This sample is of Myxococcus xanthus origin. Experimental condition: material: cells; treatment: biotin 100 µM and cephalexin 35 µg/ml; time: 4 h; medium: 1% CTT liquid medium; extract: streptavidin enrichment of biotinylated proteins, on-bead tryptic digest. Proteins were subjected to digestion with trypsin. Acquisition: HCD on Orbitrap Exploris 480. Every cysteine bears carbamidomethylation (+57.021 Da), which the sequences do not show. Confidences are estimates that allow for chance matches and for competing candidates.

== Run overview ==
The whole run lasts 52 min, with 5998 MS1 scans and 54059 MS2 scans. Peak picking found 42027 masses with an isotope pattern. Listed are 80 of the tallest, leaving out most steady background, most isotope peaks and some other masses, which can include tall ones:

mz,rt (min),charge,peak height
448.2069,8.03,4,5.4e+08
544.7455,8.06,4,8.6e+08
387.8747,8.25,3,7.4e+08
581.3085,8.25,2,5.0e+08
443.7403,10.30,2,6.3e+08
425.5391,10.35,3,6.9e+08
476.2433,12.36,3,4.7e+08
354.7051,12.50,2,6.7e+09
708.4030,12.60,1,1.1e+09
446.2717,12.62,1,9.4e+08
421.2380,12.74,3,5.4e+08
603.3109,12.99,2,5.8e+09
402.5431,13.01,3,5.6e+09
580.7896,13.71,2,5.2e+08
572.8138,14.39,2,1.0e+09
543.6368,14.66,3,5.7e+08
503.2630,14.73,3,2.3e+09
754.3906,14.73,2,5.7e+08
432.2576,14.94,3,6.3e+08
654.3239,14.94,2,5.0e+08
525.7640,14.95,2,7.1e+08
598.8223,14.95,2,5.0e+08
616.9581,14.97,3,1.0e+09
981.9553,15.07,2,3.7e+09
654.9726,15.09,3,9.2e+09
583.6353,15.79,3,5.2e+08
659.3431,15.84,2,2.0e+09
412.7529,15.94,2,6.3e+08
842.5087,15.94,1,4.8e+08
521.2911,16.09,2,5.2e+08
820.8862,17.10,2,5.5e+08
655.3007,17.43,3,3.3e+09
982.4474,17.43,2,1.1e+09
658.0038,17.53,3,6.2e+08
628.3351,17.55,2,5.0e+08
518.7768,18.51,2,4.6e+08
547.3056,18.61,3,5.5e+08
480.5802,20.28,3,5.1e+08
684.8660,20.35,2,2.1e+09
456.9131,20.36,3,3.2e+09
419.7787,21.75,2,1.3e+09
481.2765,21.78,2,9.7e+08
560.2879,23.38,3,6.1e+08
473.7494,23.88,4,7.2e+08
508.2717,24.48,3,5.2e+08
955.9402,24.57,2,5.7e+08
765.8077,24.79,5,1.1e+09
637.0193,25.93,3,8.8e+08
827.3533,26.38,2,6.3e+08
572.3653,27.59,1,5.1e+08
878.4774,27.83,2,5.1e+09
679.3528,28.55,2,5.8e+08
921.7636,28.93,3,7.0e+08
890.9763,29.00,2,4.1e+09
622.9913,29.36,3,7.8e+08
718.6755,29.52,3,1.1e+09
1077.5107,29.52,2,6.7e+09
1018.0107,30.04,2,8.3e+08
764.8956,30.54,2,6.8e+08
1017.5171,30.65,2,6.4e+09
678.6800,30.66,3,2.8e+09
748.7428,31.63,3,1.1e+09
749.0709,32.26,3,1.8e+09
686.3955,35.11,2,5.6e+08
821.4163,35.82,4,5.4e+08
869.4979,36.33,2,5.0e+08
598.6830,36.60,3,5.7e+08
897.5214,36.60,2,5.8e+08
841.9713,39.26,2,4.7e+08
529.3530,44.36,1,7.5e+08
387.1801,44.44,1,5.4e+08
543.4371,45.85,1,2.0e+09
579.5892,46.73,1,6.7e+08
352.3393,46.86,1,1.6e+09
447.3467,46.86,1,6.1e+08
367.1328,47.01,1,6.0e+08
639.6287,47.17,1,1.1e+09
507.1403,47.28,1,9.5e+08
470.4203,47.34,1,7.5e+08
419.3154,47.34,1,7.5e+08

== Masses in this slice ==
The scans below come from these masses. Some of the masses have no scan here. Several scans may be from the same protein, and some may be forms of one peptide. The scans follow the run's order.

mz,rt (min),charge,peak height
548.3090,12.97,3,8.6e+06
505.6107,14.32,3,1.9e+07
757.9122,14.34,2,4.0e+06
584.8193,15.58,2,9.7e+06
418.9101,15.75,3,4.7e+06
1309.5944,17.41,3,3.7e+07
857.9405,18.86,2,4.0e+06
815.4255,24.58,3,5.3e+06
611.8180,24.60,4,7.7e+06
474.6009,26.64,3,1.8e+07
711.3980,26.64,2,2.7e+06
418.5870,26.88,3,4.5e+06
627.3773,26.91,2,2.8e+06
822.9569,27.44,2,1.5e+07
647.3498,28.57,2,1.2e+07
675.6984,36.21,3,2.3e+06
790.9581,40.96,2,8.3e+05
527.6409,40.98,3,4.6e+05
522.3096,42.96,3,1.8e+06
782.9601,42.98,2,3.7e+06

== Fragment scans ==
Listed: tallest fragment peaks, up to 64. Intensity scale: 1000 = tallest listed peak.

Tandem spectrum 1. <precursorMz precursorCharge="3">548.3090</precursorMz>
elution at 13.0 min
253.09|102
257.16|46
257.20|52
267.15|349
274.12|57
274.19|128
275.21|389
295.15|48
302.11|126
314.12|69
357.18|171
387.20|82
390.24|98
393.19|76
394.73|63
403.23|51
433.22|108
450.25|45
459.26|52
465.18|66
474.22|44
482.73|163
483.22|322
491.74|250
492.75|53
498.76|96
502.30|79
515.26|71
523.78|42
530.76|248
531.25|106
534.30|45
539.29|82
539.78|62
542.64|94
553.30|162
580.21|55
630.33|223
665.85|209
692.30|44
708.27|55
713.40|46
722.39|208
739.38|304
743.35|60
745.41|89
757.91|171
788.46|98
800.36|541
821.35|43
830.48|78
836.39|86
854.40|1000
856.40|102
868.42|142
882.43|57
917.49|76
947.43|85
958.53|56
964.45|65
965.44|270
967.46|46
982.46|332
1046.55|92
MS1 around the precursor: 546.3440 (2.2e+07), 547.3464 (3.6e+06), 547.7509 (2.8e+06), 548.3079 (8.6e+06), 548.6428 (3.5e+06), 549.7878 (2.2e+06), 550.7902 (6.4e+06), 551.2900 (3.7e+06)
Peak labels:
y2-NH3	257.16
y2	274.19
y7^2	394.73
y3	403.23
y8-H2O^2	450.25
y8^2	459.26
y4	502.30
y9-NH3^2	515.26
y9^2	523.78
parent-NH3^3	542.64
y12^2	630.33
y13^2	665.85
y14^2	722.39
y15^2	757.91
y7	788.46
y9	1046.55
Best hit: KALAGGVEEGTKVEVR
Estimated probability: 99%
Protein: Asparagine--tRNA ligase (asnS, Q1DA04)

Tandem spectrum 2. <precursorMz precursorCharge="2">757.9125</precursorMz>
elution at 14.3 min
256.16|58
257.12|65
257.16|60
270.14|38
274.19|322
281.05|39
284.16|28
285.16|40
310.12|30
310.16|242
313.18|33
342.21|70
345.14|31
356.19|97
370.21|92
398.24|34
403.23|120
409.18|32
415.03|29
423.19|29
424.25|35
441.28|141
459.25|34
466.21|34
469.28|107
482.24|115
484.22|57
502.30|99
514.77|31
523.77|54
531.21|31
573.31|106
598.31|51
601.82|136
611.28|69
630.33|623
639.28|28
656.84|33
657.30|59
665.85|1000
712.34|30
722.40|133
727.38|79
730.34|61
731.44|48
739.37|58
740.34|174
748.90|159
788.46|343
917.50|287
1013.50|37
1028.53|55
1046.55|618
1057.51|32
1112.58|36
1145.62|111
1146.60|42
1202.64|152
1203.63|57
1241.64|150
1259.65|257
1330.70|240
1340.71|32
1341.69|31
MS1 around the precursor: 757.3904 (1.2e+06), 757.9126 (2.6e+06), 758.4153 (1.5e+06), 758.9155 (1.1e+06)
Relative to scan 1, the neutral mass is about 128.09 Da lighter. The peaks in common include scan 1's y4, y7, y8^2, y9, y9^2, y12^2, y13^2 and y14^2.
Peak labels:
b3	256.16
y2-NH3	257.16
y2	274.19
AGGV internal	285.16
b4	313.18
a5	342.21
b5	370.21
y3	403.23
a6	441.28
y8^2	459.25
b6	469.28
y4	502.30
y9-H2O^2	514.77
y9^2	523.77
y10^2	573.31
b7	598.31
y11^2	601.82
y12^2	630.33
y13-H2O^2	656.84
y13^2	665.85
y14^2	722.40
y6	731.44
parent-H2O^2	748.90
y7	788.46
y8	917.50
y9-H2O	1028.53
y9	1046.55
b12	1112.58
y10	1145.62
y11	1202.64
b13	1241.64
y12	1259.65
y13	1330.70
b14	1340.71
Best hit: ALAGGVEEGTKVEVR
Estimated probability: 99%
Protein: Asparagine--tRNA ligase (asnS, Q1DA04)

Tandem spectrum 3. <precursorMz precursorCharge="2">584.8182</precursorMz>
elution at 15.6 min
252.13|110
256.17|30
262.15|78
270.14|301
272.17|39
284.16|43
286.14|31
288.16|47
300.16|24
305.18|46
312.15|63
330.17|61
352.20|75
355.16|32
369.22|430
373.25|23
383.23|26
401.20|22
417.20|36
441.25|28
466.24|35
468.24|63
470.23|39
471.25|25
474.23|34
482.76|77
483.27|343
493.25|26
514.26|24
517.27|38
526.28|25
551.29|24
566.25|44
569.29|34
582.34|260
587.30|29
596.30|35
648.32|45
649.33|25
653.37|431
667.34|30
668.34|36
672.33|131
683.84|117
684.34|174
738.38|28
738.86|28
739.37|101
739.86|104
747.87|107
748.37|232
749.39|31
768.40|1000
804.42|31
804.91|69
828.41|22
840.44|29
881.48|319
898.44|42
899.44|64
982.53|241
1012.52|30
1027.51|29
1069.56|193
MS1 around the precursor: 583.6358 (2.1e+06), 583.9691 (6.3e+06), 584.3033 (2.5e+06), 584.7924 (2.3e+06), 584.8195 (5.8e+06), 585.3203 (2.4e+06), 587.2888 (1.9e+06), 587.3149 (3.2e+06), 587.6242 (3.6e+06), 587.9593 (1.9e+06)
Peak labels:
b3-H2O	270.14
y2	272.17
DAV internal	286.14
b3	288.16
LDA internal	300.16
TLD-H2O internal	312.15
TLD internal	330.17
y3-NH3	352.20
y3	369.22
b4-H2O	383.23
TLDA internal	401.20
STLD internal	417.20
y8^2	441.25
y4-NH3	466.24
y9-H2O^2	482.76
y4	483.27
y10-H2O^2	526.28
b6-H2O	569.29
y5	582.34
b6	587.30
y6	653.37
y7	768.40
y8	881.48
y9	982.53
y10	1069.56
Best hit: VSTLDAVNPPR
Estimated probability: 99%
Protein: Asparagine--tRNA ligase (asnS, Q1DA04)
Probable second peptide in the scan: AAIQAGRDDLAAQYASK [z=3] - b3 256.17, y3 305.18, y4 468.24, y5 596.30, y6 667.34, y7 738.38, b9 898.44

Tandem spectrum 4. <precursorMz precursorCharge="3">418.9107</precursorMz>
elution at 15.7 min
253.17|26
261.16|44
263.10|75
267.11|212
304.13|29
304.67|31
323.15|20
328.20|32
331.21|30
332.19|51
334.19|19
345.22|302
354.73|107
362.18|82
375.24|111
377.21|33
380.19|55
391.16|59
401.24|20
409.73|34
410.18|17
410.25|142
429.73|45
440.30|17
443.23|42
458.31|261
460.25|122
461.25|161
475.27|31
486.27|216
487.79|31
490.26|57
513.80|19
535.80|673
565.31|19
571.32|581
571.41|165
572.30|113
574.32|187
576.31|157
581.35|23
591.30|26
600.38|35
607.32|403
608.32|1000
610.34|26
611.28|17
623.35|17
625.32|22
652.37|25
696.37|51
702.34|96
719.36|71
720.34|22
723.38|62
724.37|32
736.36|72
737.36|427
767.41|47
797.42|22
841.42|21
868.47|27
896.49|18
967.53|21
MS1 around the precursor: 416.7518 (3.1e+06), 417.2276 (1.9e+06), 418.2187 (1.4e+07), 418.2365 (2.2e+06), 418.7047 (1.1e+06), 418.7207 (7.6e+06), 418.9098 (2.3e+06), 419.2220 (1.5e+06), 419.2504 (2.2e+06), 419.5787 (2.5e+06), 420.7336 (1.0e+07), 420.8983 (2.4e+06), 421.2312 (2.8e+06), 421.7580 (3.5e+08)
Peak labels:
y3	375.24
y7^2	429.73
AVIR internal	440.30
y8^2	486.27
y4	490.26
y9^2	535.80
y10^2	571.32
y6	702.34
y7-NH3	841.42
Best hit: LAVIRPDDTVR
Estimated probability: 99%
Protein: TIGR02265 family protein (MXAN_5830, Q1D056)

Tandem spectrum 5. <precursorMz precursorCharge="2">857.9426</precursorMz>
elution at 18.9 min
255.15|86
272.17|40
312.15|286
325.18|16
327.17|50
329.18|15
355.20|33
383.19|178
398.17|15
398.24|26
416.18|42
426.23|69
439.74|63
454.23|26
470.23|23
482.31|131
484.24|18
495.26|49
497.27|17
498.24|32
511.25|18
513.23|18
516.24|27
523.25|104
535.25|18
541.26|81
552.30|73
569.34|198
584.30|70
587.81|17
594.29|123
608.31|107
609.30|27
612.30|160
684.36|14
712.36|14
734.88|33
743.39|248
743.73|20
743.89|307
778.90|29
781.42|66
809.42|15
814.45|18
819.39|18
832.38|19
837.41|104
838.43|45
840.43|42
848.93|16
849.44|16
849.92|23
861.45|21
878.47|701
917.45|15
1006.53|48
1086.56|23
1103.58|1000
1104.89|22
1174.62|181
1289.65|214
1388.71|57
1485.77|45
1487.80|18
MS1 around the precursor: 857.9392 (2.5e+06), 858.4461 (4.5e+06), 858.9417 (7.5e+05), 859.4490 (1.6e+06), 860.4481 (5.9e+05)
Peak labels:
PVD internal	312.15
GAPV internal	325.18
b4	327.17
APVD internal	383.19
a5	398.24
b5	426.23
y8^2	439.74
y4	482.31
y9-NH3^2	495.26
b6-H2O	523.25
PQPPD internal	535.25
b6	541.26
y10^2	552.30
y5	569.34
a7	584.30
y11^2	587.81
b7-H2O	594.29
PVDAPQ internal	608.31
b7	612.30
y6	684.36
y14-NH3^2	734.88
y14^2	743.39
y14^2 M+1	743.89
y15^2	778.90
y7	781.42
a9	809.42
b9	837.41
y8-NH3	861.45
y8	878.47
y9	1006.53
y10-NH3	1086.56
y10	1103.58
y11	1174.62
y12	1289.65
y13	1388.71
y14	1485.77
Best hit: TGAPVDAPQPPDSPPIR
Estimated probability: 98%
Protein: DNA-binding response regulator, LuxR family (MXAN_4072, Q1D523)

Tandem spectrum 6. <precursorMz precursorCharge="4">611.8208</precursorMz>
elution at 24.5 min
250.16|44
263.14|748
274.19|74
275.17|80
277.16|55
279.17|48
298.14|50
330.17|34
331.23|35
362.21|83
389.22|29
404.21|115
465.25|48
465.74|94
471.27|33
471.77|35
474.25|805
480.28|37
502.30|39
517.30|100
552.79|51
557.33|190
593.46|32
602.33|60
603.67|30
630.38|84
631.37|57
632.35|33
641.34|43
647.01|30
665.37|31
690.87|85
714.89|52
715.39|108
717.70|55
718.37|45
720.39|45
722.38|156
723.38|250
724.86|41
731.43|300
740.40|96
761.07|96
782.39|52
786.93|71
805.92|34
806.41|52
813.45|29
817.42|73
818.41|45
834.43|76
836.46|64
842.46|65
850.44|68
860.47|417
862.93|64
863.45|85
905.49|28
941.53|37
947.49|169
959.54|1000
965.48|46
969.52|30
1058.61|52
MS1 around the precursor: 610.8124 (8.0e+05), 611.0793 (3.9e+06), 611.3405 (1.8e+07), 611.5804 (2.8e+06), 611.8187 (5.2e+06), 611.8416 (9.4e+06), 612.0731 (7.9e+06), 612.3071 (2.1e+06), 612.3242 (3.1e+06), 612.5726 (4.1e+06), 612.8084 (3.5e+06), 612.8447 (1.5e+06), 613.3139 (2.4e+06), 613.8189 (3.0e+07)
Peak labels:
b2	277.16
y5^2	279.17
PEA internal	298.14
y3	331.23
y5	557.33
y16^3	603.67
b11^2	641.34
b12^2	690.87
y6	720.39
y19^3	723.38
b13^2	740.40
y20^3	761.07
y14^2	786.93
b14^2	805.92
y7-NH3	817.42
y7	834.43
y15^2	836.46
b15^2	862.93
y8	965.48
y17^2	969.52
Best hit: YLTEEHVGRPVVVMNYPEAIK
Estimated probability: 99%
Protein: Asparagine--tRNA ligase (asnS, Q1DA04)
Probable second peptide in the scan: YVVETLIEAGK [z=2] - b2 263.14, y3 275.17, b3 362.21, y4 404.21, y5 517.30, y6 630.38, y7 731.43, y8 860.47, y9 959.54, y10 1058.61

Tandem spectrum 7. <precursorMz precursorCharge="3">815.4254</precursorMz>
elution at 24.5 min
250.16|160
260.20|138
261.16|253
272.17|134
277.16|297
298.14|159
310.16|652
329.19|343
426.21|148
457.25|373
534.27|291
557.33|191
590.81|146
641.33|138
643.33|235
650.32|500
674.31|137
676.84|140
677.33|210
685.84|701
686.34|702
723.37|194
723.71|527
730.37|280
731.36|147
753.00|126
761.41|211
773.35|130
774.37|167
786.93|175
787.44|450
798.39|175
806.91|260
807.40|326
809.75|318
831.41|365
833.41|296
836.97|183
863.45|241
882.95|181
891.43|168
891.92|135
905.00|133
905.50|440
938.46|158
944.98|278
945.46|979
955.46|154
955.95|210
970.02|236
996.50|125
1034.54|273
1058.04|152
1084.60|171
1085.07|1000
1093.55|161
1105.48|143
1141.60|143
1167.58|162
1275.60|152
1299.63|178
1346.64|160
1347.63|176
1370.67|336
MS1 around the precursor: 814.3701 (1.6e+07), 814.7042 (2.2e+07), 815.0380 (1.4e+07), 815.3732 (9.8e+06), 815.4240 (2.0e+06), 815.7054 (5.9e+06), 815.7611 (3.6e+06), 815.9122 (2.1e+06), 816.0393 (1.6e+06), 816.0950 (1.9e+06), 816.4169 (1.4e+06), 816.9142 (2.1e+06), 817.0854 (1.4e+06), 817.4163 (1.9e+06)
The same neutral mass as scan 6, at another charge and at about the same time. The peaks in common include scan 6's b2, b11^2, y5 and y14^2.
Peak labels:
y2	260.20
b2	277.16
b9-H2O^2	534.27
y5	557.33
b11^2	641.33
b6	773.35
y14^2	786.93
parent-NH3^3	809.75
y16^2	905.00
Best hit: YLTEEHVGRPVVVMNYPEAIK
Estimated probability: 90%
Protein: Asparagine--tRNA ligase (asnS, Q1DA04)

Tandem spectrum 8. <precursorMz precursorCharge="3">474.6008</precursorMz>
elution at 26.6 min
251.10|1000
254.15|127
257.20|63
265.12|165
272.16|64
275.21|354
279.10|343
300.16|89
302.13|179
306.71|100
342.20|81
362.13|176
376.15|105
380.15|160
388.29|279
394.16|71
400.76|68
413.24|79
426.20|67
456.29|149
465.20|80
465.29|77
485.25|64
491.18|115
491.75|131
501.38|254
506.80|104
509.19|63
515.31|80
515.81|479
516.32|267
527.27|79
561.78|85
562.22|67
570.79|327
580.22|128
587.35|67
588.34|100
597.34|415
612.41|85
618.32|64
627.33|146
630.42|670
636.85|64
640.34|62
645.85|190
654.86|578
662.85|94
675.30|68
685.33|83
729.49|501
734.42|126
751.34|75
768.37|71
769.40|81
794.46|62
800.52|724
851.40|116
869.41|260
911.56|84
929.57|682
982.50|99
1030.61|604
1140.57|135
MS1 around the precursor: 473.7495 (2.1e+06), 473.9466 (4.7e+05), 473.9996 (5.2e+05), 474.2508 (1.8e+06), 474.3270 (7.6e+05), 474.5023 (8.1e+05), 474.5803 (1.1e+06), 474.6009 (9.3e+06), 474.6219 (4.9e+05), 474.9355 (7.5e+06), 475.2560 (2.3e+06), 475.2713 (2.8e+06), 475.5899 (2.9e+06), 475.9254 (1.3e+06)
Peak labels:
DY-CO internal	251.10
y2-H2O	257.20
YT internal	265.12
y2	275.21
DY internal	279.10
EAV internal	300.16
TEA internal	302.13
y5-H2O^2	306.71
VEI internal	342.20
DYT-H2O internal	362.13
YTE-H2O internal	376.15
DYT internal	380.15
y3	388.29
YTE internal	394.16
y7^2	400.76
AVEI internal	413.24
YTEA internal	465.20
y8^2	465.29
y4	501.38
y9-H2O^2	506.80
DYTE internal	509.19
y9^2	515.81
y10-H2O^2	588.34
y10^2	597.34
y5-H2O	612.41
y5	630.42
y11-H2O^2	645.85
y11^2	654.86
b6-H2O	675.30
y6	729.49
y7	800.52
y8-H2O	911.56
y8	929.57
y9	1030.61
Best hit: IDYTEAVEILKK
Estimated probability: 99%
Protein: Asparagine--tRNA ligase (asnS, Q1DA04)

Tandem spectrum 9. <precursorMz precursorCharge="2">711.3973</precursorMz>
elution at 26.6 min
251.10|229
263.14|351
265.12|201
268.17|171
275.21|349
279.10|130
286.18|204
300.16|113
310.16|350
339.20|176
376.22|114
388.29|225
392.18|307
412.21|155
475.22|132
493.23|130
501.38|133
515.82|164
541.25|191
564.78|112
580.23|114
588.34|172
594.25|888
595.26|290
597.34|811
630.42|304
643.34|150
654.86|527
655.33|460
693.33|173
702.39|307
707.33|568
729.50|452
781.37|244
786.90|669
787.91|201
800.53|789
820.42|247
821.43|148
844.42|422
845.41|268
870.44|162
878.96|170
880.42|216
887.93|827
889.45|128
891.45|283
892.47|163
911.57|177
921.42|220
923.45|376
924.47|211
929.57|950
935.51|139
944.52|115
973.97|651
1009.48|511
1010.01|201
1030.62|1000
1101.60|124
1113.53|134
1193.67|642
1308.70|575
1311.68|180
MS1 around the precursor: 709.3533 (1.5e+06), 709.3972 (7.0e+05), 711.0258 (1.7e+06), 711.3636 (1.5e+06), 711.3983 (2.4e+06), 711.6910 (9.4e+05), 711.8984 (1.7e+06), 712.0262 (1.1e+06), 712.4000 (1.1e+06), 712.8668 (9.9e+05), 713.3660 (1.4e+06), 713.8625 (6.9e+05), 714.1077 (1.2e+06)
Same neutral mass as scan 8, at another charge and at about the same time. Shared peaks include scan 8's y5, y6, y7, y8, y9, y9^2, y10^2 and y11^2.
Peak labels:
DY-CO internal	251.10
YT internal	265.12
y2	275.21
DY internal	279.10
EAV internal	300.16
y3	388.29
b3	392.18
b4-H2O	475.22
b4	493.23
y4	501.38
y9^2	515.82
y10-H2O^2	588.34
y10^2	597.34
y5	630.42
y11^2	654.86
parent-H2O^2	702.39
y6	729.50
y7	800.53
b8	921.42
y8	929.57
y9	1030.62
y10	1193.67
y11	1308.70
Best hit: IDYTEAVEILKK
Estimated probability: 99%
Protein: Asparagine--tRNA ligase (asnS, Q1DA04)

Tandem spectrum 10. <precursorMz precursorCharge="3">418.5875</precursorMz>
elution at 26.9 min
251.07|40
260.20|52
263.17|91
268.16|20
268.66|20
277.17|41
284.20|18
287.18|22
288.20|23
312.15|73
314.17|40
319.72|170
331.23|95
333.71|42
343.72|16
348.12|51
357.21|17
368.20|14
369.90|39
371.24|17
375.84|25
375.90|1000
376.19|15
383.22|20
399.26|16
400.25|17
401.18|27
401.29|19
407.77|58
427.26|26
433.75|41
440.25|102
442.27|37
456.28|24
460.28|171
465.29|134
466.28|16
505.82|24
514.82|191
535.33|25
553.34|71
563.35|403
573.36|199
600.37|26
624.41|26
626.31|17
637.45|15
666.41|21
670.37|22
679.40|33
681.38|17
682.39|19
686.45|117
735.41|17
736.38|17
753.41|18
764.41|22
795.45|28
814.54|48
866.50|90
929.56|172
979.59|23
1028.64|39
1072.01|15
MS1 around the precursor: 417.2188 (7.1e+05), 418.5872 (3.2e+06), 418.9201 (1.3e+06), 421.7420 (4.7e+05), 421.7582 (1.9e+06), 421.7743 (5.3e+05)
Peak labels:
y2	260.20
APV internal	268.16
y5^2	287.18
PVD internal	312.15
IEA internal	314.17
y3	331.23
y6^2	343.72
DKI internal	357.21
y10^3	375.90
y7-NH3^2	399.26
y7^2	407.77
IIEA internal	427.26
PVDK internal	440.25
y4-H2O	442.27
y8-H2O^2	456.28
y4	460.28
y8^2	465.29
y9-H2O^2	505.82
y9^2	514.82
PVDKI internal	553.34
y10^2	563.35
y5	573.36
y6	686.45
y7	814.54
y8	929.56
y9	1028.64
Best hit: GAPVDKIIEAIK
Estimated probability: 99%
Protein: DNA-binding response regulator, LuxR family (MXAN_4072, Q1D523)

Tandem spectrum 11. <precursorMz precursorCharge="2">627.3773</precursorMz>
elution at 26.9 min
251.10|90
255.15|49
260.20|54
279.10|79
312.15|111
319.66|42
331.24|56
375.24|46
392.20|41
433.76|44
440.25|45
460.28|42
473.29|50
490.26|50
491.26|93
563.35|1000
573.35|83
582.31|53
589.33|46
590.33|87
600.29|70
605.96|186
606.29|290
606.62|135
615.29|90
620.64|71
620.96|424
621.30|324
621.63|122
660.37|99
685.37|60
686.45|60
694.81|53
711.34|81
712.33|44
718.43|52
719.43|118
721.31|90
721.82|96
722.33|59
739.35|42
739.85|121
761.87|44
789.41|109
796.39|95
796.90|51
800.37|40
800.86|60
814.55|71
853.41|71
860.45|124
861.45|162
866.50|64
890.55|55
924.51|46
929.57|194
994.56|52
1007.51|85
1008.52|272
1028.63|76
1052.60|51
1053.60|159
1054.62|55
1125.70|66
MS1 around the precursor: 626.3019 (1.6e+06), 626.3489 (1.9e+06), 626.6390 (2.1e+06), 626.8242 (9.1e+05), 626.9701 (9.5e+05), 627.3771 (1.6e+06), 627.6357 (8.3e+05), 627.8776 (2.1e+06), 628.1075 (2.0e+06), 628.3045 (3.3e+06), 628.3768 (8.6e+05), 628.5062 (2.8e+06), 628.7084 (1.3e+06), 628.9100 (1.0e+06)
The same neutral mass as scan 10, at another charge and at about the same time. The peaks in common include scan 10's y2, y3, y4, y6, y7, y8 and y10^2.
Peak labels:
y2	260.20
PVD internal	312.15
y3	331.24
y4	460.28
y10^2	563.35
y6	686.45
y7	814.55
y8	929.57
b10	994.56
y10	1125.70
Best hit: GAPVDKIIEAIK
Estimated probability: 99%
Protein: DNA-binding response regulator, LuxR family (MXAN_4072, Q1D523)

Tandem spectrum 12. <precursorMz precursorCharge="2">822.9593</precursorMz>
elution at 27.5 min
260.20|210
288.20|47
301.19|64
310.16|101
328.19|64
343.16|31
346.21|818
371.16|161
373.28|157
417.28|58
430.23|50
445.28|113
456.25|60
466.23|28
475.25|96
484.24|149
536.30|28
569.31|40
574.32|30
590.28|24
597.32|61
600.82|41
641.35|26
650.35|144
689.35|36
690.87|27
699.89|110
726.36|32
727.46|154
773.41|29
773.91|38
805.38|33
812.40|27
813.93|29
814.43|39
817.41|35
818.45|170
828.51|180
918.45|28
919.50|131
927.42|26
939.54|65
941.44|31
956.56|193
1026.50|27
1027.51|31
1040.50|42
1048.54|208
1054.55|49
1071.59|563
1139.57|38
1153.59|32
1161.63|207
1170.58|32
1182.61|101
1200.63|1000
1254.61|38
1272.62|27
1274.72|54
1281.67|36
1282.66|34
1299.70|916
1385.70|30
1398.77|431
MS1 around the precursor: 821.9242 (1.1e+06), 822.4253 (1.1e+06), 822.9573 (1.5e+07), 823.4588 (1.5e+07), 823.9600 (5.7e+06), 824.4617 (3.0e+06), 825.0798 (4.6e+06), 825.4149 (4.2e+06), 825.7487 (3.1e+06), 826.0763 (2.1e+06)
Peak labels:
y2	260.20
VVE internal	328.19
b3	346.21
y3	373.28
a4	417.28
b4	445.28
FVVE internal	475.25
y7^2	536.30
TK(bio)I internal	569.31
b5	574.32
y8^2	600.82
y9-H2O^2	641.35
y9^2	650.35
b6	689.35
y10-H2O^2	690.87
y10^2	699.89
y4	727.46
y11^2	773.41
y11^2 M+1	773.91
b7	817.41
y5	828.51
b8	918.45
y6	956.56
y7-NH3	1054.55
y7	1071.59
y8-H2O	1182.61
y8	1200.63
b9-H2O	1254.61
b9	1272.62
y9-H2O	1281.67
y9-NH3	1282.66
y9	1299.70
b10	1385.70
y10	1398.77
Best hit: VFVVEDQTK(bio)ILK
Estimated probability: 90%
Protein: DNA-binding response regulator, LuxR family (MXAN_4072, Q1D523)

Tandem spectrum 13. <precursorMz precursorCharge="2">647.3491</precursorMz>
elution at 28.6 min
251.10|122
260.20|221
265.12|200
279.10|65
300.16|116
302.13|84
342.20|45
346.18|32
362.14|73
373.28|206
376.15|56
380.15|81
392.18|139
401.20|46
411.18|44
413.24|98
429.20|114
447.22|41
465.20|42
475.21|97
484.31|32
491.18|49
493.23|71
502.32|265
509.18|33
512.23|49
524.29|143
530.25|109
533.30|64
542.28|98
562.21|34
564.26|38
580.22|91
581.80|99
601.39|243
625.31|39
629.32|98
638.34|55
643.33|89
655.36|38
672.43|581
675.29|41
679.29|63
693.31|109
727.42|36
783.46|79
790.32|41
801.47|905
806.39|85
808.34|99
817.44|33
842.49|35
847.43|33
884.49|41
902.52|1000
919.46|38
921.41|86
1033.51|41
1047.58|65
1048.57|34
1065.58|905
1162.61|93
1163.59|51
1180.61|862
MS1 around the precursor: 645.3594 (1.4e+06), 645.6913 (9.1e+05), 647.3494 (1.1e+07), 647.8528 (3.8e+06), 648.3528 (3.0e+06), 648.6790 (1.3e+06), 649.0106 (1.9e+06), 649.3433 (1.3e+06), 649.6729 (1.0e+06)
Compared with scan 9, the neutral mass is about 128.10 Da lighter. Shared peaks include scan 9's b3, b4 and b8. Moved by the same mass: scan 9's y3 to 260.20 (y2 here), y4 to 373.28 (y3 here), y5 to 502.32 (y4 here), y6 to 601.39 (y5 here), y7 to 672.43 (y6 here).
Peak labels:
DY-CO internal	251.10
y2	260.20
YT internal	265.12
DY internal	279.10
EAV internal	300.16
TEA internal	302.13
VEI internal	342.20
DYT-H2O internal	362.14
y3	373.28
DYT internal	380.15
b3	392.18
TEAV internal	401.20
AVEI internal	413.24
EAVE internal	429.20
YTEA internal	465.20
y4-H2O	484.31
b4	493.23
y4	502.32
DYTE internal	509.18
y9-H2O^2	524.29
y9^2	533.30
y10-H2O^2	581.80
y5	601.39
parent-H2O^2	638.34
y6	672.43
b6-H2O	675.29
b6	693.31
y7-H2O	783.46
y7	801.47
y8	902.52
b8	921.41
y9-H2O	1047.58
y9	1065.58
y10-H2O	1162.61
y10-NH3	1163.59
y10	1180.61
Best hit: IDYTEAVEILK
Estimated probability: 99%
Protein: Asparagine--tRNA ligase (asnS, Q1DA04)

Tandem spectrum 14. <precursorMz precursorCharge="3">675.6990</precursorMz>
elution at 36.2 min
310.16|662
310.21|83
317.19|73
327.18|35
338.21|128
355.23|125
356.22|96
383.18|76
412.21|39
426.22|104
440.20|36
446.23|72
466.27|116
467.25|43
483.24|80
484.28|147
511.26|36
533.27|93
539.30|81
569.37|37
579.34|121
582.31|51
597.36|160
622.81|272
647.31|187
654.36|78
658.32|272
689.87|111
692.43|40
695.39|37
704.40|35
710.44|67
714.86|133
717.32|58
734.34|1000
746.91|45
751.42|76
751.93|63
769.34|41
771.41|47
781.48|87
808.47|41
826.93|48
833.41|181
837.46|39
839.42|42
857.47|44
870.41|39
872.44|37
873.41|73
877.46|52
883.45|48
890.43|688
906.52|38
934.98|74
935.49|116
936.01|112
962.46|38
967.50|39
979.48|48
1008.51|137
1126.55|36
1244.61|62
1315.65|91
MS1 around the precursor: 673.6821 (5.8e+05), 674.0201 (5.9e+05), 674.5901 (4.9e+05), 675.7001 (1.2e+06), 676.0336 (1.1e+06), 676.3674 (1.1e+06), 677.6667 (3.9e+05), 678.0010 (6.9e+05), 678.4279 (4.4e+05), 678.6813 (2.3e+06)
Peak labels:
y3	317.19
b3-H2O	338.21
ILQ internal	355.23
b3	356.22
AK(bio) internal	426.22
y4	446.23
b4-H2O	466.27
b4-NH3	467.25
AK(bio)G internal	483.24
b4	484.28
y5	533.27
IAK(bio) internal	539.30
b5-H2O	579.34
AK(bio)GV internal	582.31
b5	597.36
y10^2	622.81
y6	647.31
y11^2	658.32
b6-H2O	692.43
b6	710.44
y12^2	714.86
y7-NH3	717.32
y7	734.34
b12^2	746.91
y13^2	771.41
b7	781.48
y14-NH3^2	826.93
y8	833.41
y9-H2O	872.44
y9-NH3	873.41
y15-NH3^2	883.45
y9	890.43
y10	1244.61
y11	1315.65
Best hit: EILQLIAK(bio)GVSNSEAAR
Estimated probability: 90%
Protein: DNA-binding response regulator, LuxR family (MXAN_4072, Q1D523)

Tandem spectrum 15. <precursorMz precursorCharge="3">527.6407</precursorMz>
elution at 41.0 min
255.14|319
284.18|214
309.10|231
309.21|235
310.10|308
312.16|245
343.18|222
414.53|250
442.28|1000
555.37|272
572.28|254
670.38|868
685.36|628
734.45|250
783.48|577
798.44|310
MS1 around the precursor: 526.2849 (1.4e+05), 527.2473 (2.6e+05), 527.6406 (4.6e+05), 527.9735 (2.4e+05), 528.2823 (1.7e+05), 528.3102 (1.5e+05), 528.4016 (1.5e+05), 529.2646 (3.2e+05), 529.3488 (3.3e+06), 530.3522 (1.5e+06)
Peak labels:
y2-NH3	255.14
PDV internal	312.16
y4	442.28
y5	555.37
b5	572.28
y6	670.38
b6	685.36
b7-CH4SO	734.45
y7	783.48
b7	798.44
Best hit: LM(ox)PDVLLLDLGLPR
Estimated probability: 90%
Protein: DNA-binding response regulator, LuxR family (MXAN_4072, Q1D523)

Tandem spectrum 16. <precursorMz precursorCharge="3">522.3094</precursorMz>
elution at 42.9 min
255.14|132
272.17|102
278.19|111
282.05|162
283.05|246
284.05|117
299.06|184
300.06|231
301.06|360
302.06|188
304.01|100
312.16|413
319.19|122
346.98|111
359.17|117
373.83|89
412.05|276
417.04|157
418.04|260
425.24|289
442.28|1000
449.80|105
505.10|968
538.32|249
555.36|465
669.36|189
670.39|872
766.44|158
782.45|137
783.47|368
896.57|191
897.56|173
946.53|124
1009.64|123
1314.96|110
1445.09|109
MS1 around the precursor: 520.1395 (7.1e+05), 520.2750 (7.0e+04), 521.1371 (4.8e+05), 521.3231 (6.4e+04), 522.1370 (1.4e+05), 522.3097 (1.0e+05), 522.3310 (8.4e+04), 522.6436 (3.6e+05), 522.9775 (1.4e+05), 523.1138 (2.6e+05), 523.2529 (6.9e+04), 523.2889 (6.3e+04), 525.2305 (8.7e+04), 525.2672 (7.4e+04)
Relative to scan 15, this peptide measures about 15.99 Da lighter. The peaks in common include scan 15's y4, y5, y6 and y7. Shifted by that mass: scan 15's b6 to 669.36, b7 to 782.45.
Peak labels:
y2-NH3	255.14
y2	272.17
y5^2	278.19
PDV internal	312.16
PDVL internal	425.24
y4	442.28
y5-NH3	538.32
y5	555.36
b6	669.36
y6	670.39
y7-NH3	766.44
b7	782.45
y7	783.47
y8	896.57
y9	1009.64
Best hit: LMPDVLLLDLGLPR
Estimated probability: 99%
Protein: DNA-binding response regulator, LuxR family (MXAN_4072, Q1D523)

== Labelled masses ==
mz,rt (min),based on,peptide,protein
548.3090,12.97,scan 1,KALAGGVEEGTKVEVR,asnS
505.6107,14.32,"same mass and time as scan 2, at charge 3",ALAGGVEEGTKVEVR,asnS
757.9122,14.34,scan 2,ALAGGVEEGTKVEVR,asnS
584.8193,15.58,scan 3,VSTLDAVNPPR,asnS
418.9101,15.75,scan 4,LAVIRPDDTVR,TIGR02265 family protein (Q1D056)
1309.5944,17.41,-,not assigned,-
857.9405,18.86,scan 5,TGAPVDAPQPPDSPPIR,"DNA-binding response regulator, LuxR family (Q1D523)"
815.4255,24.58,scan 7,YLTEEHVGRPVVVMNYPEAIK,asnS
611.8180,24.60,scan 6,YLTEEHVGRPVVVMNYPEAIK,asnS
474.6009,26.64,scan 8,IDYTEAVEILKK,asnS
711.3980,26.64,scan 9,IDYTEAVEILKK,asnS
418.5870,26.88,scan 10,GAPVDKIIEAIK,"DNA-binding response regulator, LuxR family (Q1D523)"
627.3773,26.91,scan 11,GAPVDKIIEAIK,"DNA-binding response regulator, LuxR family (Q1D523)"
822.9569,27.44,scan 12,VFVVEDQTK(bio)ILK,"DNA-binding response regulator, LuxR family (Q1D523)"
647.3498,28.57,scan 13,IDYTEAVEILK,asnS
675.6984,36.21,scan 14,EILQLIAK(bio)GVSNSEAAR,"DNA-binding response regulator, LuxR family (Q1D523)"
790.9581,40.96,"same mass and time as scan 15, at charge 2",LM(ox)PDVLLLDLGLPR,"DNA-binding response regulator, LuxR family (Q1D523)"
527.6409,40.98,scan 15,LM(ox)PDVLLLDLGLPR,"DNA-binding response regulator, LuxR family (Q1D523)"
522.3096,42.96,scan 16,LMPDVLLLDLGLPR,"DNA-binding response regulator, LuxR family (Q1D523)"
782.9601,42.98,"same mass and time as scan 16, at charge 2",LMPDVLLLDLGLPR,"DNA-binding response regulator, LuxR family (Q1D523)"

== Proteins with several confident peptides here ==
- Scans 1, 2, 3, 6, 7, 8, 9 and 13: 6 peptides of Asparagine--tRNA ligase (asnS, Q1DA04). These scans cover residues 8-23, 179-189, 311-322 and 344-364 of its 466 residues.
- Scans 5, 10, 11, 12, 14, 15 and 16: 5 peptides of DNA-binding response regulator, LuxR family (MXAN_4072, Q1D523). These scans cover residues 2-30, 61-74, 120-131 and 190-206 of its 246 residues.